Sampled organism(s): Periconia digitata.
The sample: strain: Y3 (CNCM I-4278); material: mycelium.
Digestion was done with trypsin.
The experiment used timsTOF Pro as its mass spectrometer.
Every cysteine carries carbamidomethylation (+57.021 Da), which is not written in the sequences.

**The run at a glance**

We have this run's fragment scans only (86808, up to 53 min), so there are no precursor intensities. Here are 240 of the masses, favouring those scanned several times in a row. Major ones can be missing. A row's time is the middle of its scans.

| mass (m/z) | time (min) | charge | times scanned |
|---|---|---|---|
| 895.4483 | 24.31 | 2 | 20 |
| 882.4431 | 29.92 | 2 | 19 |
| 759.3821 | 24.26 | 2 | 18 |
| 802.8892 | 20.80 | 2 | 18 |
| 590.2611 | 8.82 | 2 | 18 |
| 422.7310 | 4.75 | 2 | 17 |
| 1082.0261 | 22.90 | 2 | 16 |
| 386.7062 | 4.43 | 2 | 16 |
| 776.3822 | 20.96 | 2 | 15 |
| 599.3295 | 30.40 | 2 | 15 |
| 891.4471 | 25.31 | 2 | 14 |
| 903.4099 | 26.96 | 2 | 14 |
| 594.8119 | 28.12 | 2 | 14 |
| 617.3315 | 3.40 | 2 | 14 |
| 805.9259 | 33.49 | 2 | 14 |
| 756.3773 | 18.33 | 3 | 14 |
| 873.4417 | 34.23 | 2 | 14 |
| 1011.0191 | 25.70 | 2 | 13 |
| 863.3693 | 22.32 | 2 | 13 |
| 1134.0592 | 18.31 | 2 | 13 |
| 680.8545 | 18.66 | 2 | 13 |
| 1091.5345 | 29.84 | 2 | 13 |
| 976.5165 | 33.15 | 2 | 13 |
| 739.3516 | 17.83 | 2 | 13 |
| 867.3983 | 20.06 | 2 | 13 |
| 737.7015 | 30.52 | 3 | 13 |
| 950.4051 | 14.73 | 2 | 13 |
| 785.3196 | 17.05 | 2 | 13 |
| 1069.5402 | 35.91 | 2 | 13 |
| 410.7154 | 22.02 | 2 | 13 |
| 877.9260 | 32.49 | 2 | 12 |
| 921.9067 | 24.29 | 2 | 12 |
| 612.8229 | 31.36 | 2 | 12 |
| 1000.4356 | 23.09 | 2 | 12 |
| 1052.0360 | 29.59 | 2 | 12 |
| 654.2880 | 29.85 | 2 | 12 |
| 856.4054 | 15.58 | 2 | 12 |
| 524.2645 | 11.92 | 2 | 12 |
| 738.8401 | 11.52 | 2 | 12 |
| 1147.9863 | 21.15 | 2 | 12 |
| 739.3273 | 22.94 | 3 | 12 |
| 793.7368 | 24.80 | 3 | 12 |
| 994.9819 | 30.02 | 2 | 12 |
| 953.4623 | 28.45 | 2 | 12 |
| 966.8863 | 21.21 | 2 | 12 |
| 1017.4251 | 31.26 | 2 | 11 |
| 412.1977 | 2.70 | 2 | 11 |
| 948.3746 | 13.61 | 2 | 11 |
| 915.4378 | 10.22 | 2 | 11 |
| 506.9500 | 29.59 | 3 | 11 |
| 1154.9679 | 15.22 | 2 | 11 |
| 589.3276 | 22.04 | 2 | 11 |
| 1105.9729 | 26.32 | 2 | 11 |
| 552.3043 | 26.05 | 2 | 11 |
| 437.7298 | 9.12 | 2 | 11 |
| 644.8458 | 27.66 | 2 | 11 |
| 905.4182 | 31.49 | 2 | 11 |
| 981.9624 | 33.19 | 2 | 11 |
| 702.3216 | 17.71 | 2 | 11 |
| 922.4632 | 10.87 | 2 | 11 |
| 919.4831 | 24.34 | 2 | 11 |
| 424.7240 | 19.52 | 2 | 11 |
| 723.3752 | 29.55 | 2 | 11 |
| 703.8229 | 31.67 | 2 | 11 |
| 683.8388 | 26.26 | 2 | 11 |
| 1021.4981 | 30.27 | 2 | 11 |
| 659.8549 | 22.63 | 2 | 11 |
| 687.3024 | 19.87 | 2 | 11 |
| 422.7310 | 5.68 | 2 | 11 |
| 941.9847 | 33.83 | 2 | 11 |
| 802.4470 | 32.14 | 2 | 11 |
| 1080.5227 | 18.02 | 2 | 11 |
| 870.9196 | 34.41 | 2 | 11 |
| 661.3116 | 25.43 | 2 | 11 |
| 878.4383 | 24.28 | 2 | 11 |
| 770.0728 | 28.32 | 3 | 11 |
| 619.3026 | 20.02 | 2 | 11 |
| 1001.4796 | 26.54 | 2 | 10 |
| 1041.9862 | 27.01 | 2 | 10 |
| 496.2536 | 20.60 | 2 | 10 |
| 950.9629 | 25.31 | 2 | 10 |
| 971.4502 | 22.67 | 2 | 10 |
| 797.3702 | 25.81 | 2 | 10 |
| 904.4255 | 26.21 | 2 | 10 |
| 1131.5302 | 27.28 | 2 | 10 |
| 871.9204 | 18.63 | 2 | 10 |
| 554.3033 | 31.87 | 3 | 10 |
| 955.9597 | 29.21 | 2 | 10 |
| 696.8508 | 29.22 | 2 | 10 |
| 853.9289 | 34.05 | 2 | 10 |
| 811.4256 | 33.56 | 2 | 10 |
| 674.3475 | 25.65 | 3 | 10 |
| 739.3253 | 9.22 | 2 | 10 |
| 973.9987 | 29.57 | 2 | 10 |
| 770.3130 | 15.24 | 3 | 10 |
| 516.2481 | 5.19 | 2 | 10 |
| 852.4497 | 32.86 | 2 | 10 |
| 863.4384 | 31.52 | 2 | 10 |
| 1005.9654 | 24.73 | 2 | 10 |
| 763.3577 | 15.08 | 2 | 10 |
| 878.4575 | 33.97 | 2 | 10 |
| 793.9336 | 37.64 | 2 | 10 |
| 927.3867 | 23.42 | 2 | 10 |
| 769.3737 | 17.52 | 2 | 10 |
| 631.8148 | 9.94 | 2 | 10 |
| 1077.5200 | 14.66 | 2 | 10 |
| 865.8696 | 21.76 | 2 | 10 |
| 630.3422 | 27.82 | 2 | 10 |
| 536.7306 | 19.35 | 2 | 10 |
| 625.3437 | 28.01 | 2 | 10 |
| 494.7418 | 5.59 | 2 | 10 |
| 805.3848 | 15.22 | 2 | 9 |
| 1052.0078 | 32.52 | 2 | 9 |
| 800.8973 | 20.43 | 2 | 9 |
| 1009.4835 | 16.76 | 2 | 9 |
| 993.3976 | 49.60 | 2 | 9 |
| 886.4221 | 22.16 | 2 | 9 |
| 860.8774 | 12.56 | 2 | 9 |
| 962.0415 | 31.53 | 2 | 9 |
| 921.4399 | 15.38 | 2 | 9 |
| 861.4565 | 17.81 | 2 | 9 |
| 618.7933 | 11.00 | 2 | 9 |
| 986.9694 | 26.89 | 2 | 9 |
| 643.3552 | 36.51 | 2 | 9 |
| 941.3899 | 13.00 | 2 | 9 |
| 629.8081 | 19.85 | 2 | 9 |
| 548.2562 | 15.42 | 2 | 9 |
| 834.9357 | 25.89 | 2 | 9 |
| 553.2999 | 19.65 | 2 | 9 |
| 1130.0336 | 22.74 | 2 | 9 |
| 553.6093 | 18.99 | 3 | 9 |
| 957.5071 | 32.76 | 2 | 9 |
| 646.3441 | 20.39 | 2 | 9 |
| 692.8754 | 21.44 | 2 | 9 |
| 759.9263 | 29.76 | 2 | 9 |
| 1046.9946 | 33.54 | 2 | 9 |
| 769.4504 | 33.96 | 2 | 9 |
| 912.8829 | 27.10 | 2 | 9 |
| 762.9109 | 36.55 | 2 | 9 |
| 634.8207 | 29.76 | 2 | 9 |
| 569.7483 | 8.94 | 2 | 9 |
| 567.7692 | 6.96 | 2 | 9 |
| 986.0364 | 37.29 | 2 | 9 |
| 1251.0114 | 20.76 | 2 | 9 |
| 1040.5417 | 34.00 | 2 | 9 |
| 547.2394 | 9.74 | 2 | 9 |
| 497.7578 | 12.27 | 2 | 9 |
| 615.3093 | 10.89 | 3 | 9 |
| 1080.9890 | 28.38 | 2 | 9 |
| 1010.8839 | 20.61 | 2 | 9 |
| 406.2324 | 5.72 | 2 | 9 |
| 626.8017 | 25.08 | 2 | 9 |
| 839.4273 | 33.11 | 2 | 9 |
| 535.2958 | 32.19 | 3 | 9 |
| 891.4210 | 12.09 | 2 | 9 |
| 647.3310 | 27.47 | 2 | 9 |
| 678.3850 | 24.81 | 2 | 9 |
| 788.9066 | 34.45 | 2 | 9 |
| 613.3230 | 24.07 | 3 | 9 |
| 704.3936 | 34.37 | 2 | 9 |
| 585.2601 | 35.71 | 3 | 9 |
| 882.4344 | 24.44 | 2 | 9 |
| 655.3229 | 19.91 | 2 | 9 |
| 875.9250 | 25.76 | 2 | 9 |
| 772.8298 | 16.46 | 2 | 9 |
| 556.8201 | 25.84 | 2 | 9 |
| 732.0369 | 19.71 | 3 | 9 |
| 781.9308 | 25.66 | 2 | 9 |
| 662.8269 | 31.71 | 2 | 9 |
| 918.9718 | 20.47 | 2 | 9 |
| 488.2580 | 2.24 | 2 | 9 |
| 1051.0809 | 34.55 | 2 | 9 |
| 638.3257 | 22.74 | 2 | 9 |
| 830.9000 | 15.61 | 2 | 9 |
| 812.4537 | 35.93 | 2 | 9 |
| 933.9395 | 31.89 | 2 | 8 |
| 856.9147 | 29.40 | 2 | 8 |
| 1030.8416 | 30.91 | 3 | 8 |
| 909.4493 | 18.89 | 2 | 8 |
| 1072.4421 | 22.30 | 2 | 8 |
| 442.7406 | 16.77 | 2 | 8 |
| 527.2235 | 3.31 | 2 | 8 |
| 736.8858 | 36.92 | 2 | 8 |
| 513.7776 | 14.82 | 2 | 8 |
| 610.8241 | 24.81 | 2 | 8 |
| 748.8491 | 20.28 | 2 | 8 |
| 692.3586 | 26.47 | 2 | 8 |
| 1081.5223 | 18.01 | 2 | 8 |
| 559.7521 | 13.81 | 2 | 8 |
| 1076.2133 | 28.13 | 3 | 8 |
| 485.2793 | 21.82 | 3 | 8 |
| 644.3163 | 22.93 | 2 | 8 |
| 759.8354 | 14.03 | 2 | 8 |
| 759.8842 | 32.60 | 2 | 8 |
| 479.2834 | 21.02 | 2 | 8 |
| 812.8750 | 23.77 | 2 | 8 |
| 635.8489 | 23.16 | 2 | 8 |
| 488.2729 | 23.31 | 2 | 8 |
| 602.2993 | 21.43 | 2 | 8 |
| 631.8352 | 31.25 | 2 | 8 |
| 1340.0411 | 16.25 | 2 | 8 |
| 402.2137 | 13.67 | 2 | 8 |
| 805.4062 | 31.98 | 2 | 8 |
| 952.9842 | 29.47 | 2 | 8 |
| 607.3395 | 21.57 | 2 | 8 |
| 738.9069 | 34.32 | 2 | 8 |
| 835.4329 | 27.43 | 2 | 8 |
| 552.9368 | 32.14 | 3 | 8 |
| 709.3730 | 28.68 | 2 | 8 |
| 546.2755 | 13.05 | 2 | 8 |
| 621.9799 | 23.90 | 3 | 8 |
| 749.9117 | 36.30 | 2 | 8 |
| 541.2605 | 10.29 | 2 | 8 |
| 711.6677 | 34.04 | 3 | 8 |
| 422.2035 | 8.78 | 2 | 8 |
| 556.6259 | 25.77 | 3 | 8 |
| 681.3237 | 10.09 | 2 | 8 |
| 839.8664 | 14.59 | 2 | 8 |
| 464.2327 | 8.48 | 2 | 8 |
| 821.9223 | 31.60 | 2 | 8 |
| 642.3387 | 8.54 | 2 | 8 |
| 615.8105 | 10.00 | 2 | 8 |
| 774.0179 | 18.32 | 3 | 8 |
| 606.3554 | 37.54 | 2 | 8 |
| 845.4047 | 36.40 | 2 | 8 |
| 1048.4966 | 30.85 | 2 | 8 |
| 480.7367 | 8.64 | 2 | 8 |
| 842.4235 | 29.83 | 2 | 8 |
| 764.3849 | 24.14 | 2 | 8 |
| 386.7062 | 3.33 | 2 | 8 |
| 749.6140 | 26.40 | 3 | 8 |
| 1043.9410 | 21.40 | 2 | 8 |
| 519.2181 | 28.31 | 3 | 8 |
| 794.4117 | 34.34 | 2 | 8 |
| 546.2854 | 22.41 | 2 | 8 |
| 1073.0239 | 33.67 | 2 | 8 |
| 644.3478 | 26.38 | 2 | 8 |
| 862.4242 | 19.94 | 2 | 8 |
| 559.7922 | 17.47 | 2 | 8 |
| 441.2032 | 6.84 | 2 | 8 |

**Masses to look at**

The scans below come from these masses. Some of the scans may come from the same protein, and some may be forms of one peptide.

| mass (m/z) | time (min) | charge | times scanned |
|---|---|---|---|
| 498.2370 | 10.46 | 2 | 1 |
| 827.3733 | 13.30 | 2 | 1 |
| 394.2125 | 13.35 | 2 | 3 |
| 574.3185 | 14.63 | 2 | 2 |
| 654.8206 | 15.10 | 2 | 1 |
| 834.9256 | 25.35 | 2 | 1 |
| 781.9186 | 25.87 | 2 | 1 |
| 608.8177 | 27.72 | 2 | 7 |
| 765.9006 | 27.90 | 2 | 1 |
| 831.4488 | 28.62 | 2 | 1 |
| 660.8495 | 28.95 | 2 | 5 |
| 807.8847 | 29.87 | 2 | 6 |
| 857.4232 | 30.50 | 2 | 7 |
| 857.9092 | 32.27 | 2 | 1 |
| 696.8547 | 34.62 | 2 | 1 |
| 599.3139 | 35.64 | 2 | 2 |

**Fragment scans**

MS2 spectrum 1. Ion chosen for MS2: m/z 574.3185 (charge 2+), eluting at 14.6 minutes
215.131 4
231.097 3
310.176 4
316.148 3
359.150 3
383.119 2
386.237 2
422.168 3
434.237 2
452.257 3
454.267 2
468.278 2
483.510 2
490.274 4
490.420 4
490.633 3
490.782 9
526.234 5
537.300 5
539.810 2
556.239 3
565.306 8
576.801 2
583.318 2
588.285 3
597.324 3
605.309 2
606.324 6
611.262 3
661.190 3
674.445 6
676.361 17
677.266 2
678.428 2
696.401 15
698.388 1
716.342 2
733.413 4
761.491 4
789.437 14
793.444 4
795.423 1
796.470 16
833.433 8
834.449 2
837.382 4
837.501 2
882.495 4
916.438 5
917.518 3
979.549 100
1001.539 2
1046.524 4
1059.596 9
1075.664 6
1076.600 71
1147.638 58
Assigned peaks:
434.24 → b5-H2O
452.26 → b5
454.27 → y4
490.27 → y9 2+
565.31 → y5-H2O
583.32 → y5
597.32 → internal PSVIEA
676.36 → b7-H2O
696.40 → y6
882.50 → y8
979.55 → y9
1001.54 → b10
1059.60 → y10-NH3
1076.60 → y10
1147.64 → parent
Call: APPSVIEAVHK
Certainty: confident
Other possibilities: none in contention
Source protein: phosphoribosylamine--glycine ligase (PDIGIT_LOCUS6912, A0A9W4XMF2)

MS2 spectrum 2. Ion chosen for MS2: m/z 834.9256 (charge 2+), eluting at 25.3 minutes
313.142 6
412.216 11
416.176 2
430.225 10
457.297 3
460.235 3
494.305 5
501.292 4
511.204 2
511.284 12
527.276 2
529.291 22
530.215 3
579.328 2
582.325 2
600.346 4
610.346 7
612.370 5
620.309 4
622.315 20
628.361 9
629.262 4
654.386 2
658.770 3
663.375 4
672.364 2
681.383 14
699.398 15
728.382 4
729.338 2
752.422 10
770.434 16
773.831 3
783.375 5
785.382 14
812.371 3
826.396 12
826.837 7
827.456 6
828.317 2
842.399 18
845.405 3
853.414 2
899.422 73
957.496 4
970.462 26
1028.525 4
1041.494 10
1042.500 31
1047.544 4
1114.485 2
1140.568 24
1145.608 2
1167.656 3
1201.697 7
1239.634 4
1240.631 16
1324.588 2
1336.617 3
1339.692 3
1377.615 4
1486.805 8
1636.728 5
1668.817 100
Assigned peaks:
412.22 → b5-H2O
430.23 → b5
511.28 → b6-H2O
529.29 → b6
610.35 → b7-H2O
620.31 → y13 2+
622.32 → y6
628.36 → b7
681.38 → b8-H2O
699.40 → b8
752.42 → b9-H2O
770.43 → b9
785.38 → y7
827.46 → b10
842.40 → y8
899.42 → y9
970.46 → y10
1041.49 → y11
1047.54 → b12
1140.57 → y12
1239.63 → y13
Call: SAATVVVAAGGYPGSYAK
Certainty: fairly confident
Other possibilities: none in contention
Source protein: phosphoribosylamine--glycine ligase (PDIGIT_LOCUS6912, A0A9W4XMF2)

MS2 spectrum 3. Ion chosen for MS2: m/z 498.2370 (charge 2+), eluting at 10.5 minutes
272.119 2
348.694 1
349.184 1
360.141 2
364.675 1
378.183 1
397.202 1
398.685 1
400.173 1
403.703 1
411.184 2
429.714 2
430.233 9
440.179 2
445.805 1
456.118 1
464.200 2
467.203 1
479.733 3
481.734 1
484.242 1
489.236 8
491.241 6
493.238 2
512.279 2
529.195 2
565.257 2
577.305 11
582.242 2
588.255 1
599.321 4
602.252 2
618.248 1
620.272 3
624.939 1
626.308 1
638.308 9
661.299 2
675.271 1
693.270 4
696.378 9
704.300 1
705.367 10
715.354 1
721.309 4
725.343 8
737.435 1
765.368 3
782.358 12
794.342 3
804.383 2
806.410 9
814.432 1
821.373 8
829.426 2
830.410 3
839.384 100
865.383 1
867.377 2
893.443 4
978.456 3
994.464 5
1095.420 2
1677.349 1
Assigned peaks:
411.18 → y8-H2O 2+
489.24 → parent-H2O 2+
491.24 → y4
602.25 → b7-H2O
638.31 → y5
721.31 → b8
725.34 → y6
782.36 → y7
821.37 → y8-H2O
839.38 → y8
Call: GVGGSFDTQK
Certainty: confident
Other possibilities: none in contention
Source protein: Mitochondrial outer membrane protein porin (PDIGIT_LOCUS11759, A0A9W4XNQ1)

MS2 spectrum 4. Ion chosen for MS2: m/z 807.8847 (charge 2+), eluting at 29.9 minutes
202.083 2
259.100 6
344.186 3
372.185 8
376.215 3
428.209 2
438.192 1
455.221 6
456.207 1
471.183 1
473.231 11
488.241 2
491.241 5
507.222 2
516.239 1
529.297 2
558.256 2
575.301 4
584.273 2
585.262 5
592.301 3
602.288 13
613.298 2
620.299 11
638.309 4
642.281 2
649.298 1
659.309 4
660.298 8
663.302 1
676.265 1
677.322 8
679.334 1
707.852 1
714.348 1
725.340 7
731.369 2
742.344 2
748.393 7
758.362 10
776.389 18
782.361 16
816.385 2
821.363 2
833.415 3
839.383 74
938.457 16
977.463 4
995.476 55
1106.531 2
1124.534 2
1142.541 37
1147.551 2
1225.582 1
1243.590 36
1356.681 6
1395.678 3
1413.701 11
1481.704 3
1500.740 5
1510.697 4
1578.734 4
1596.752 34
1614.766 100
Compared with scan 3, this peptide measures about 619.30 Da heavier. Shared peaks include that scan's y4, y5, y6, y7 and y8.
Assigned peaks:
202.08 → b2
259.10 → b3
372.19 → b4
376.22 → y3
455.22 → b5-H2O
456.21 → b5-NH3
473.23 → b5
491.24 → y4
592.30 → a6
602.29 → b6-H2O
613.30 → y12-H2O 2+
620.30 → b6
638.31 → y5
659.31 → b7-H2O
660.30 → b7-NH3
677.32 → b7
725.34 → y6
742.34 → y15-NH3 2+
748.39 → a8
776.39 → b8
782.36 → y7
816.39 → b9-NH3
821.36 → y8-H2O
833.42 → b9
839.38 → y8
938.46 → y9
977.46 → b11
995.48 → y10
1106.53 → b12-H2O
1124.53 → b12
1142.54 → y11
1225.58 → y12-H2O
1243.59 → y12
1356.68 → y13
1395.68 → y14-H2O
1413.70 → y14
1500.74 → y15
1614.77 → parent
Call: NSGLTFGVGGSFDTQK
Certainty: confident
Other possibilities: none in contention
Source protein: Mitochondrial outer membrane protein porin (PDIGIT_LOCUS11759, A0A9W4XNQ1)

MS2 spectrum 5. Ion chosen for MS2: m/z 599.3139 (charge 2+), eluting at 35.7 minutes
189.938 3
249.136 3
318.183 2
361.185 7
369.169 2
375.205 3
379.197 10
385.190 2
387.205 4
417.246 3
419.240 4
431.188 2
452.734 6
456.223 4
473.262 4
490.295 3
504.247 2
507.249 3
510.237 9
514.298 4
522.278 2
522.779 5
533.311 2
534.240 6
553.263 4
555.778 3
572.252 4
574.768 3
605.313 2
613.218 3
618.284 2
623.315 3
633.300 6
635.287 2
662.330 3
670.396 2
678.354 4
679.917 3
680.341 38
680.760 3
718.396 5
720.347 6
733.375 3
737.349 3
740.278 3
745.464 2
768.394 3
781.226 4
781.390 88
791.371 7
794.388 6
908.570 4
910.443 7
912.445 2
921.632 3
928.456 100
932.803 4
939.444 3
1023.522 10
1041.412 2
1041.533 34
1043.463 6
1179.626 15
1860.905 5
Assigned peaks:
361.19 → y3-H2O
379.20 → y3
417.25 → b4
456.22 → y8-NH3 2+
510.24 → y4
605.31 → y5-H2O
623.32 → y5
662.33 → y6-H2O
680.34 → y6
781.39 → y7
910.44 → y8-H2O
928.46 → y8
1023.52 → y9-H2O
1041.53 → y9
Call: GVLFTGLMMTK
Certainty: confident
Other possibilities: none in contention
Source protein: phosphoribosylamine--glycine ligase (PDIGIT_LOCUS6912, A0A9W4XMF2)

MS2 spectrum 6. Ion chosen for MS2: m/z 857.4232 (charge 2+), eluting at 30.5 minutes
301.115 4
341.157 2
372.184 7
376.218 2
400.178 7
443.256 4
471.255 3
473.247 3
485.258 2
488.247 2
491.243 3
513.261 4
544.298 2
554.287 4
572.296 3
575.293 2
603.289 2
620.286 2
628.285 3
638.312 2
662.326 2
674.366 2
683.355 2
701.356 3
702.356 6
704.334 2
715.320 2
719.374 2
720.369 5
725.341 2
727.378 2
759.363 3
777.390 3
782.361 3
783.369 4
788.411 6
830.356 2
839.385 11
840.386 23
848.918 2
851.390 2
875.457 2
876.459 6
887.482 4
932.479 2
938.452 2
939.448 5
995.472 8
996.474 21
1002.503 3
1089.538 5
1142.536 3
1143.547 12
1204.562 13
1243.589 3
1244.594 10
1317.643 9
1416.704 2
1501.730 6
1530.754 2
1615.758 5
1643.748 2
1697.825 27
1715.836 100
Relative to scan 4, this peptide measures about 99.08 Da heavier. Recurring here: scan 4's y5, y6, y7, y8, y9, y10, y11 and y12. Moved by the same mass: scan 4's b4 to 471.26 (b5 here), b5 to 572.30 (b6 here), b6 to 719.37 (b7 here), b8 to 875.46 (b9 here), b9 to 932.48 (b10 here).
Assigned peaks:
376.22 → y3
443.26 → a5
471.26 → b5
491.24 → y4
554.29 → b6-H2O
572.30 → b6
638.31 → y5
701.36 → b7-H2O
719.37 → b7
725.34 → y6
759.36 → b8-NH3
782.36 → y7
839.39 → y8
875.46 → b9
932.48 → b10
938.45 → y9
995.47 → y10
1142.54 → y11
1243.59 → y12
Call: VNSGLTFGVGGSFDTQK
Certainty: confident
Other possibilities: none in contention
Source protein: Mitochondrial outer membrane protein porin (PDIGIT_LOCUS11759, A0A9W4XNQ1)

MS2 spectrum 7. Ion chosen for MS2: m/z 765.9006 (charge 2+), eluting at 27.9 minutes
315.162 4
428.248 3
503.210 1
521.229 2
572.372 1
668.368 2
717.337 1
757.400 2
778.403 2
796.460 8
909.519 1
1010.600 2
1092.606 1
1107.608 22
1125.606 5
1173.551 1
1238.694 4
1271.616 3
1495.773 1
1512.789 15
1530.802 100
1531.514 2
Assigned peaks:
503.21 → b4-H2O
521.23 → b4
572.37 → y5
717.34 → b6-H2O
757.40 → parent-NH3 2+
796.46 → y7
1010.60 → y9
1107.61 → y10-H2O
1125.61 → y10
1238.69 → y11
1271.62 → b11
1530.80 → parent
Call: EYLDTISHNVVIK
Certainty: confident
Other possibilities: none in contention
Source protein: phosphoribosylamine--glycine ligase (PDIGIT_LOCUS6912, A0A9W4XMF2)

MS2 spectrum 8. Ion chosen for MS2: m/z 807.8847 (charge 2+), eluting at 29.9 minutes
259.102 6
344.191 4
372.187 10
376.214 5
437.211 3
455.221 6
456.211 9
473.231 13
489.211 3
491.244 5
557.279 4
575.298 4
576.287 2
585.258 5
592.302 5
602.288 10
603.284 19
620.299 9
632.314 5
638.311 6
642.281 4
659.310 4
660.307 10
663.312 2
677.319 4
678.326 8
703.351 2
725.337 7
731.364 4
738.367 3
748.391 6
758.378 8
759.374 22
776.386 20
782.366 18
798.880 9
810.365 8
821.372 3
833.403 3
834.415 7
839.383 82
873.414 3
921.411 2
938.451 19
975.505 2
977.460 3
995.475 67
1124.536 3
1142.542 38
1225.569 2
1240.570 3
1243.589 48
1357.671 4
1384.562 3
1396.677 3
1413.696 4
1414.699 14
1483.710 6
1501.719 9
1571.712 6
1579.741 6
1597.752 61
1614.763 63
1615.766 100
The same precursor as scan 4 and at about the same time. Recurring here: that scan's y6, y7, y8, y9, y10, y11, y12 and y14.
Assigned peaks:
259.10 → b3
344.19 → a4
372.19 → b4
376.21 → y3
455.22 → b5-H2O
456.21 → b5-NH3
473.23 → b5
491.24 → y4
592.30 → a6
602.29 → b6-H2O
620.30 → b6
638.31 → y5
659.31 → b7-H2O
677.32 → b7
725.34 → y6
748.39 → a8
758.38 → b8-H2O
759.37 → b8-NH3
776.39 → b8
782.37 → y7
798.88 → parent-H2O 2+
821.37 → y8-H2O
833.40 → b9
839.38 → y8
873.41 → b10-NH3
921.41 → y9-NH3
938.45 → y9
977.46 → b11
995.48 → y10
1124.54 → b12
1142.54 → y11
1225.57 → y12-H2O
1243.59 → y12
1396.68 → y14-NH3
1413.70 → y14
1483.71 → y15-NH3
1614.76 → parent
1615.77 → parent isotope
Call: NSGLTFGVGGSFDTQK
Certainty: confident
Other possibilities: none in contention
Source protein: Mitochondrial outer membrane protein porin (PDIGIT_LOCUS11759, A0A9W4XNQ1)

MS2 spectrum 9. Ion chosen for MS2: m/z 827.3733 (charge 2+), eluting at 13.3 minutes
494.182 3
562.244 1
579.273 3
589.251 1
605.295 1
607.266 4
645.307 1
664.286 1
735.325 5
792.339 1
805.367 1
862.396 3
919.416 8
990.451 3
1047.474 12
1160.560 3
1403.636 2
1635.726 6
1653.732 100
Assigned peaks:
494.18 → b5
579.27 → a6
589.25 → b6-H2O
605.30 → y7
607.27 → b6
664.29 → b7
735.33 → b8
792.34 → b9
805.37 → y9
862.40 → y10
919.42 → y11
990.45 → y12
1047.47 → y13
1160.56 → y14
1403.64 → y17
1653.73 → parent
Call: YSDGALGAGGAESSGAAGR
Certainty: fairly confident
Other possibilities: none in contention
Source protein: Uncharacterized protein (PDIGIT_LOCUS5968, A0A9W4UBE7)

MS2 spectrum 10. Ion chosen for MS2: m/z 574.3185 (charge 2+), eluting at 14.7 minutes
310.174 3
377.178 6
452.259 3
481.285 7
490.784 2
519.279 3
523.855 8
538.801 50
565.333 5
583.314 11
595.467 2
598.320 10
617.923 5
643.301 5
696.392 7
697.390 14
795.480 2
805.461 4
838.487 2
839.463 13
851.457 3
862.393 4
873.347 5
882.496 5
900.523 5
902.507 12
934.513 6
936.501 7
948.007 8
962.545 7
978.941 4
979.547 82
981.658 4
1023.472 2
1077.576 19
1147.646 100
Same precursor as scan 1 and at about the same time. The peaks in common include that scan's b5, y5, y6, y8 and y9.
Assigned peaks:
452.26 → b5
481.29 → y9-H2O 2+
538.80 → y10 2+
565.33 → b6
583.31 → y5
696.39 → y6
795.48 → y7
882.50 → y8
962.55 → y9-NH3
979.55 → y9
Call: APPSVIEAVHK
Certainty: confident
Other possibilities: none in contention
Source protein: phosphoribosylamine--glycine ligase (PDIGIT_LOCUS6912, A0A9W4XMF2)

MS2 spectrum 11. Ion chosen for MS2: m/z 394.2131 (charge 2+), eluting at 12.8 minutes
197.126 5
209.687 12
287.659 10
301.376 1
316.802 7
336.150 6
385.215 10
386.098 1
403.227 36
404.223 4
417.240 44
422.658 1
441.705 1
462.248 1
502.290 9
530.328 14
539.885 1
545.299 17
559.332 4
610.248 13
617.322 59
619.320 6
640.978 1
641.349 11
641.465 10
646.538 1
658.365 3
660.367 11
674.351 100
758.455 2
Assigned peaks:
385.22 → b4
403.23 → y3
502.29 → y4
617.32 → y5
674.35 → y6
Call: LGDVEVR
Certainty: fairly confident
Other possibilities: none in contention
Source protein: phosphoribosylamine--glycine ligase (PDIGIT_LOCUS6912, A0A9W4XMF2)

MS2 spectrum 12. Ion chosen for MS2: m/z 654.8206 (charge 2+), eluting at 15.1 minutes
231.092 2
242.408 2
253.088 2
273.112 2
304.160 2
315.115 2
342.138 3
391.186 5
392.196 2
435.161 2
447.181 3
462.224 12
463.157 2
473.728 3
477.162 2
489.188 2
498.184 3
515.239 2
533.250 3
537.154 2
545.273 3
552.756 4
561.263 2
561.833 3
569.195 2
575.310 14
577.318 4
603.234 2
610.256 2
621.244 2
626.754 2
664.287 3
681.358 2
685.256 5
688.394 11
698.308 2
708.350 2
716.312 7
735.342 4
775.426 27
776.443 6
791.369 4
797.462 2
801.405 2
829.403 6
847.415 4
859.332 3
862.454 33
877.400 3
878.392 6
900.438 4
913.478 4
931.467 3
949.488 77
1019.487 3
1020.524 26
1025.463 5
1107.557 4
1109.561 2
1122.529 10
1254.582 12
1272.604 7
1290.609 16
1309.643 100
Assigned peaks:
342.14 → b5-H2O
391.19 → y3
447.18 → b6
462.22 → y4
545.27 → y11-H2O 2+
575.31 → y5
603.23 → b8-H2O
621.24 → b8
688.39 → y6
716.31 → b9-H2O
775.43 → y7
829.40 → b10-H2O
847.42 → b10
862.45 → y8
900.44 → b11-H2O
931.47 → y9-H2O
949.49 → y9
1019.49 → b12
1020.52 → y10
1107.56 → y11
Call: GGSSASSSLLATDR
Certainty: confident
Other possibilities: none in contention
Source protein: Uncharacterized protein (PDIGIT_LOCUS5968, A0A9W4UBE7)

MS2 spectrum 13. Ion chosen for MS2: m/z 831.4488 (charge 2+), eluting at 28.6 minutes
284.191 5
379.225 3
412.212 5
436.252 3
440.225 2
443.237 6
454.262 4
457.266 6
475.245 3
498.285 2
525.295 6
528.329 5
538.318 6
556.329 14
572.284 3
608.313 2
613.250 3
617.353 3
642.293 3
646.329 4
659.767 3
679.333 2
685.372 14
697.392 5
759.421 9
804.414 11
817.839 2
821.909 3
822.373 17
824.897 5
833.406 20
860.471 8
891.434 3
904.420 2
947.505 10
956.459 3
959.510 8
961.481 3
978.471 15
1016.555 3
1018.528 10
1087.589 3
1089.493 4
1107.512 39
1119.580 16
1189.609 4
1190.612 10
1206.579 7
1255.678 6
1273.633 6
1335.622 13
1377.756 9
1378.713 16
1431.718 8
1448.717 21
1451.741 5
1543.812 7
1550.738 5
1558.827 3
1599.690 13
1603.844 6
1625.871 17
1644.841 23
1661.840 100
Assigned peaks:
284.19 → b3
454.26 → b5-H2O
525.30 → b6-H2O
646.33 → y6
697.39 → b8-H2O
759.42 → y7
860.47 → y8
947.51 → y9
1016.56 → b11
1018.53 → y10
1119.58 → y11
1190.61 → y12
1273.63 → y13-H2O
1378.71 → y14
1431.72 → y15-H2O
Call: VIASTATASTLEEAVAK
Certainty: confident
Other possibilities: none in contention
Source protein: phosphoribosylamine--glycine ligase (PDIGIT_LOCUS6912, A0A9W4XMF2)

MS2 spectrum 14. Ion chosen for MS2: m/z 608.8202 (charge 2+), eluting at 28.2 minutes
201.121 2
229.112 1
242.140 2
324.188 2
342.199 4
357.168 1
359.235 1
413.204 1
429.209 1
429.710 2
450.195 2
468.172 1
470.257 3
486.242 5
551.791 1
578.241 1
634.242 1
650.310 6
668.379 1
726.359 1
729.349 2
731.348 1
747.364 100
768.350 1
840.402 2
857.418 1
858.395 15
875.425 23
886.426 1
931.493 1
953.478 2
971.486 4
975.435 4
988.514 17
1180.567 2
Assigned peaks:
201.12 → a2
229.11 → b2
324.19 → b3-H2O
342.20 → b3
429.21 → y8-H2O 2+
429.71 → y8-NH3 2+
450.20 → y4
470.26 → b4
486.24 → y9-NH3 2+
650.31 → y6
729.35 → y7-H2O
747.36 → y7
857.42 → y8-H2O
858.40 → y8-NH3
875.43 → y8
971.49 → y9-NH3
988.51 → y9
Call: DILQPTVDGMK
Certainty: fairly confident
Other possibilities: none in contention
Source protein: phosphoribosylamine--glycine ligase (PDIGIT_LOCUS6912, A0A9W4XMF2)

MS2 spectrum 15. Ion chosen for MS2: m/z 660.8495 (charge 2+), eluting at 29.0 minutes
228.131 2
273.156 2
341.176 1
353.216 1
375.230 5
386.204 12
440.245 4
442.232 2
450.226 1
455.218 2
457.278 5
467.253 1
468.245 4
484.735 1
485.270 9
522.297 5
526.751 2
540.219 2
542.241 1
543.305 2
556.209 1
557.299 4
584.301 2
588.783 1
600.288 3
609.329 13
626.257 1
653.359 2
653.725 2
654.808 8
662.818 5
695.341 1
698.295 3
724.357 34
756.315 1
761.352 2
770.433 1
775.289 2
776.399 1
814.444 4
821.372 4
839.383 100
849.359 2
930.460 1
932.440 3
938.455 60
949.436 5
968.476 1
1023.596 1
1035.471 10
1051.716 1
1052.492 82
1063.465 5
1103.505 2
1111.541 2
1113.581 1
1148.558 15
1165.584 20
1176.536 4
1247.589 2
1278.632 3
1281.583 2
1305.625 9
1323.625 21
Assigned peaks: -
Call: unknown

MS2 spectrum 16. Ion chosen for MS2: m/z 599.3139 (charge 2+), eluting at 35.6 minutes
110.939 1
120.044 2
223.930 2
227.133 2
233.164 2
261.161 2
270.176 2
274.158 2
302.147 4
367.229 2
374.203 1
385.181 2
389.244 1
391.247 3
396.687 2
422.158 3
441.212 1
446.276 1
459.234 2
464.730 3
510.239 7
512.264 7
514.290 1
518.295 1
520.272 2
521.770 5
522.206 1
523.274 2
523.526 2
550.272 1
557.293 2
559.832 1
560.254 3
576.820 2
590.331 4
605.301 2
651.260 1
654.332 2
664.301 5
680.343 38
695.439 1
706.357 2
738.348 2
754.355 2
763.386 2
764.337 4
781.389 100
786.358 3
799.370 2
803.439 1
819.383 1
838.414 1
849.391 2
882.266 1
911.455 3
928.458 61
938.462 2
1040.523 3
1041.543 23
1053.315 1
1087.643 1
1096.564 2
The same precursor as scan 5 and at about the same time. Recurring here: scan 5's y4, y6, y7, y8 and y9.
Assigned peaks:
270.18 → b3
464.73 → y8 2+
510.24 → y4
512.26 → y9-H2O 2+
518.30 → b5
680.34 → y6
763.39 → y7-H2O
781.39 → y7
928.46 → y8
1041.54 → y9
Call: GVLFTGLMMTK
Certainty: confident
Other possibilities: none in contention
Source protein: phosphoribosylamine--glycine ligase (PDIGIT_LOCUS6912, A0A9W4XMF2)

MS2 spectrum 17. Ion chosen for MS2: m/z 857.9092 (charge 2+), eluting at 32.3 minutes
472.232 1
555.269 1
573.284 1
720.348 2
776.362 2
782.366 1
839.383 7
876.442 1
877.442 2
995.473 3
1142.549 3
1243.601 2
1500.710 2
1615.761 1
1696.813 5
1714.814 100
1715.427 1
Against scan 6, the neutral mass is about 0.97 Da heavier. Shared peaks include that scan's y7, y8, y10, y11 and y12. Shifted by that mass: scan 6's b5 to 472.23, b7 to 720.35, b9 to 876.44.
Assigned peaks:
472.23 → b5
555.27 → b6-H2O
573.28 → b6
720.35 → b7
782.37 → y7
839.38 → y8
876.44 → b9
995.47 → y10
1142.55 → y11
1243.60 → y12
1500.71 → y15
1615.76 → y16
1714.81 → parent
Call: VN[+0.9840]SGLTFGVGGSFDTQK
Certainty: fairly confident
Other possibilities: none in contention
Source protein: Mitochondrial outer membrane protein porin (PDIGIT_LOCUS11759, A0A9W4XNQ1)

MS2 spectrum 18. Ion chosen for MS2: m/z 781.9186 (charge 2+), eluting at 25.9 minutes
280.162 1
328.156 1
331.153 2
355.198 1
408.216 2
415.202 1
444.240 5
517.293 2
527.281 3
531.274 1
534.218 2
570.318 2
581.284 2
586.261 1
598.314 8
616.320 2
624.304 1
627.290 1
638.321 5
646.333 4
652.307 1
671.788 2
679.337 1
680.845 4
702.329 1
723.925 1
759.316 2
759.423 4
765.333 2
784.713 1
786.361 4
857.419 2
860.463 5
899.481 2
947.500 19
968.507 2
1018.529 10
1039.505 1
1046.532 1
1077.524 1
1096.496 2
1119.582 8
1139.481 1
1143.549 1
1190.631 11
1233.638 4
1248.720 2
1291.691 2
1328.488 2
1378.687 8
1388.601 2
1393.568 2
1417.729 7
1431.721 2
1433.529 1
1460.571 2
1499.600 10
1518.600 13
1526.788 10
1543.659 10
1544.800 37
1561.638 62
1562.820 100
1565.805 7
Compared with scan 13, the neutral mass is about 99.06 Da lighter. The peaks in common include scan 13's y6, y7, y8, y9, y10, y11, y12 and y14.
Assigned peaks:
355.20 → b4-H2O
444.24 → b5
517.29 → y5
527.28 → b6-H2O
598.31 → b7-H2O
616.32 → b7
646.33 → y6
680.85 → y14-H2O 2+
759.42 → y7
860.46 → y8
899.48 → b10-H2O
947.50 → y9
1018.53 → y10
1046.53 → b11
1119.58 → y11
1190.63 → y12
1291.69 → y13
1378.69 → y14
1431.72 → y15-H2O
1562.82 → parent
Call: IASTATASTLEEAVAK
Certainty: confident
Other possibilities: none in contention
Source protein: phosphoribosylamine--glycine ligase (PDIGIT_LOCUS6912, A0A9W4XMF2)

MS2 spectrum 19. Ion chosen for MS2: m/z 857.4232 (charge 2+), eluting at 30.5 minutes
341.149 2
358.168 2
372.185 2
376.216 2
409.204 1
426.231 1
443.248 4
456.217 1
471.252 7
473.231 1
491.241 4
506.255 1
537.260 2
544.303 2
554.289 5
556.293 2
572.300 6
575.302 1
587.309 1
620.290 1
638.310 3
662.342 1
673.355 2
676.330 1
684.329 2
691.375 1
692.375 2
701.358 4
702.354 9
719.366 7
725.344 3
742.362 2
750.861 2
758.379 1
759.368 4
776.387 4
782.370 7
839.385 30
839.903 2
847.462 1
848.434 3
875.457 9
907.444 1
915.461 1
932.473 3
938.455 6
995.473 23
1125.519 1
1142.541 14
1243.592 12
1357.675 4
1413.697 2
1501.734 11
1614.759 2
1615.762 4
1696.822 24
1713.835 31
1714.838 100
The same precursor as scan 6 and at about the same time. Recurring here: scan 6's y5, y6, y7, y8, y9, y10, y11 and y12.
Assigned peaks:
341.15 → b4-NH3
358.17 → b4
372.19 → internal NSGL
376.22 → y3
471.25 → b5
473.23 → y4-H2O
491.24 → y4
544.30 → a6
554.29 → b6-H2O
572.30 → b6
620.29 → y5-H2O
638.31 → y5
691.38 → a7
701.36 → b7-H2O
719.37 → b7
725.34 → y6
742.36 → y15-NH3 2+
750.86 → y15 2+
758.38 → b8-H2O
759.37 → b8-NH3
776.39 → b8
782.37 → y7
839.39 → y8
847.46 → a9
875.46 → b9
915.46 → b10-NH3
932.47 → b10
938.46 → y9
995.47 → y10
1125.52 → y11-NH3
1142.54 → y11
1243.59 → y12
1413.70 → y14
1614.76 → y16
1713.84 → parent
Call: VNSGLTFGVGGSFDTQK
Certainty: confident
Other possibilities: none in contention
Source protein: Mitochondrial outer membrane protein porin (PDIGIT_LOCUS11759, A0A9W4XNQ1)

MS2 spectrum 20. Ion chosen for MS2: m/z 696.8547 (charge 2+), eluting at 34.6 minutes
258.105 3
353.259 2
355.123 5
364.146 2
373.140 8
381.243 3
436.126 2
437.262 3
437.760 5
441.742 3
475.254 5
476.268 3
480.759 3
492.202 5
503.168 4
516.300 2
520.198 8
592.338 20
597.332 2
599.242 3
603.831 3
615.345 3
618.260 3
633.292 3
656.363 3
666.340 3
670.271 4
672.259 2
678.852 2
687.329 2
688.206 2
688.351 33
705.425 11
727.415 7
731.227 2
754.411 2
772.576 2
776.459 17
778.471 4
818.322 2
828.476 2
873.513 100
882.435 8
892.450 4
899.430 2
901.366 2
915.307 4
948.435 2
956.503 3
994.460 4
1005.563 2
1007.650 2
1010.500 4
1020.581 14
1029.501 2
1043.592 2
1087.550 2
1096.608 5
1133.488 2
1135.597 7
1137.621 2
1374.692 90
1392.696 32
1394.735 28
Assigned peaks:
258.11 → b2
355.12 → b3-H2O
373.14 → b3
437.26 → y8 2+
492.20 → a4
503.17 → b4-NH3
520.20 → b4
592.34 → y5
599.24 → b5-H2O
670.27 → b6-H2O
688.35 → parent-NH3 2+
705.43 → y6
776.46 → y7
873.51 → y8
882.44 → b8-H2O
1010.50 → b9-H2O
1020.58 → y9
1135.60 → y10
1392.70 → parent
Call: QEDFPALVQFAK
Certainty: confident
Other possibilities: none in contention
Source protein: phosphoribosylamine--glycine ligase (PDIGIT_LOCUS6912, A0A9W4XMF2)

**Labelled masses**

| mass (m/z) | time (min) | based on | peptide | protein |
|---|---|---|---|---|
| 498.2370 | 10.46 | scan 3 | GVGGSFDTQK | Mitochondrial outer membrane protein porin (A0A9W4XNQ1) |
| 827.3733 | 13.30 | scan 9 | YSDGALGAGGAESSGAAGR | Uncharacterized protein (A0A9W4UBE7) |
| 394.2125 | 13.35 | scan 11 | LGDVEVR | phosphoribosylamine--glycine ligase (A0A9W4XMF2) |
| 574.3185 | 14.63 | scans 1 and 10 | APPSVIEAVHK | phosphoribosylamine--glycine ligase (A0A9W4XMF2) |
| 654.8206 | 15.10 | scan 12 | GGSSASSSLLATDR | Uncharacterized protein (A0A9W4UBE7) |
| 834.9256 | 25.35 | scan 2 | SAATVVVAAGGYPGSYAK | phosphoribosylamine--glycine ligase (A0A9W4XMF2) |
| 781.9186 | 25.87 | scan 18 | IASTATASTLEEAVAK | phosphoribosylamine--glycine ligase (A0A9W4XMF2) |
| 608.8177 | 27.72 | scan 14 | DILQPTVDGMK | phosphoribosylamine--glycine ligase (A0A9W4XMF2) |
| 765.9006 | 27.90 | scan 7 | EYLDTISHNVVIK | phosphoribosylamine--glycine ligase (A0A9W4XMF2) |
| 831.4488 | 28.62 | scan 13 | VIASTATASTLEEAVAK | phosphoribosylamine--glycine ligase (A0A9W4XMF2) |
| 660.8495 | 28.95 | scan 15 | unlabelled | - |
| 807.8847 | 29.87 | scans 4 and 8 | NSGLTFGVGGSFDTQK | Mitochondrial outer membrane protein porin (A0A9W4XNQ1) |
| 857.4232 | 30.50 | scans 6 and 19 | VNSGLTFGVGGSFDTQK | Mitochondrial outer membrane protein porin (A0A9W4XNQ1) |
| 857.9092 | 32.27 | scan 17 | VN[+0.9840]SGLTFGVGGSFDTQK | Mitochondrial outer membrane protein porin (A0A9W4XNQ1) |
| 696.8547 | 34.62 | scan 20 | QEDFPALVQFAK | phosphoribosylamine--glycine ligase (A0A9W4XMF2) |
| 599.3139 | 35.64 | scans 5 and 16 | GVLFTGLMMTK | phosphoribosylamine--glycine ligase (A0A9W4XMF2) |

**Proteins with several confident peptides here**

- Scans 1, 2, 5, 7, 10, 11, 13, 14, 16, 18 and 20: 9 peptides of phosphoribosylamine--glycine ligase (PDIGIT_LOCUS6912, A0A9W4XMF2). These scans cover residues 55-66, 141-153, 247-268, 276-286, 326-332, 337-354 and 405-421 of its 447 residues.
- Scans 3, 4, 6, 8, 17 and 19: 3 peptides of Mitochondrial outer membrane protein porin (PDIGIT_LOCUS11759, A0A9W4XNQ1). These scans cover residues 267-283 of its 299 residues.
- Scans 9 and 12: 2 peptides of Uncharacterized protein (PDIGIT_LOCUS5968, A0A9W4UBE7). These scans cover residues 723-755 of its 863 residues.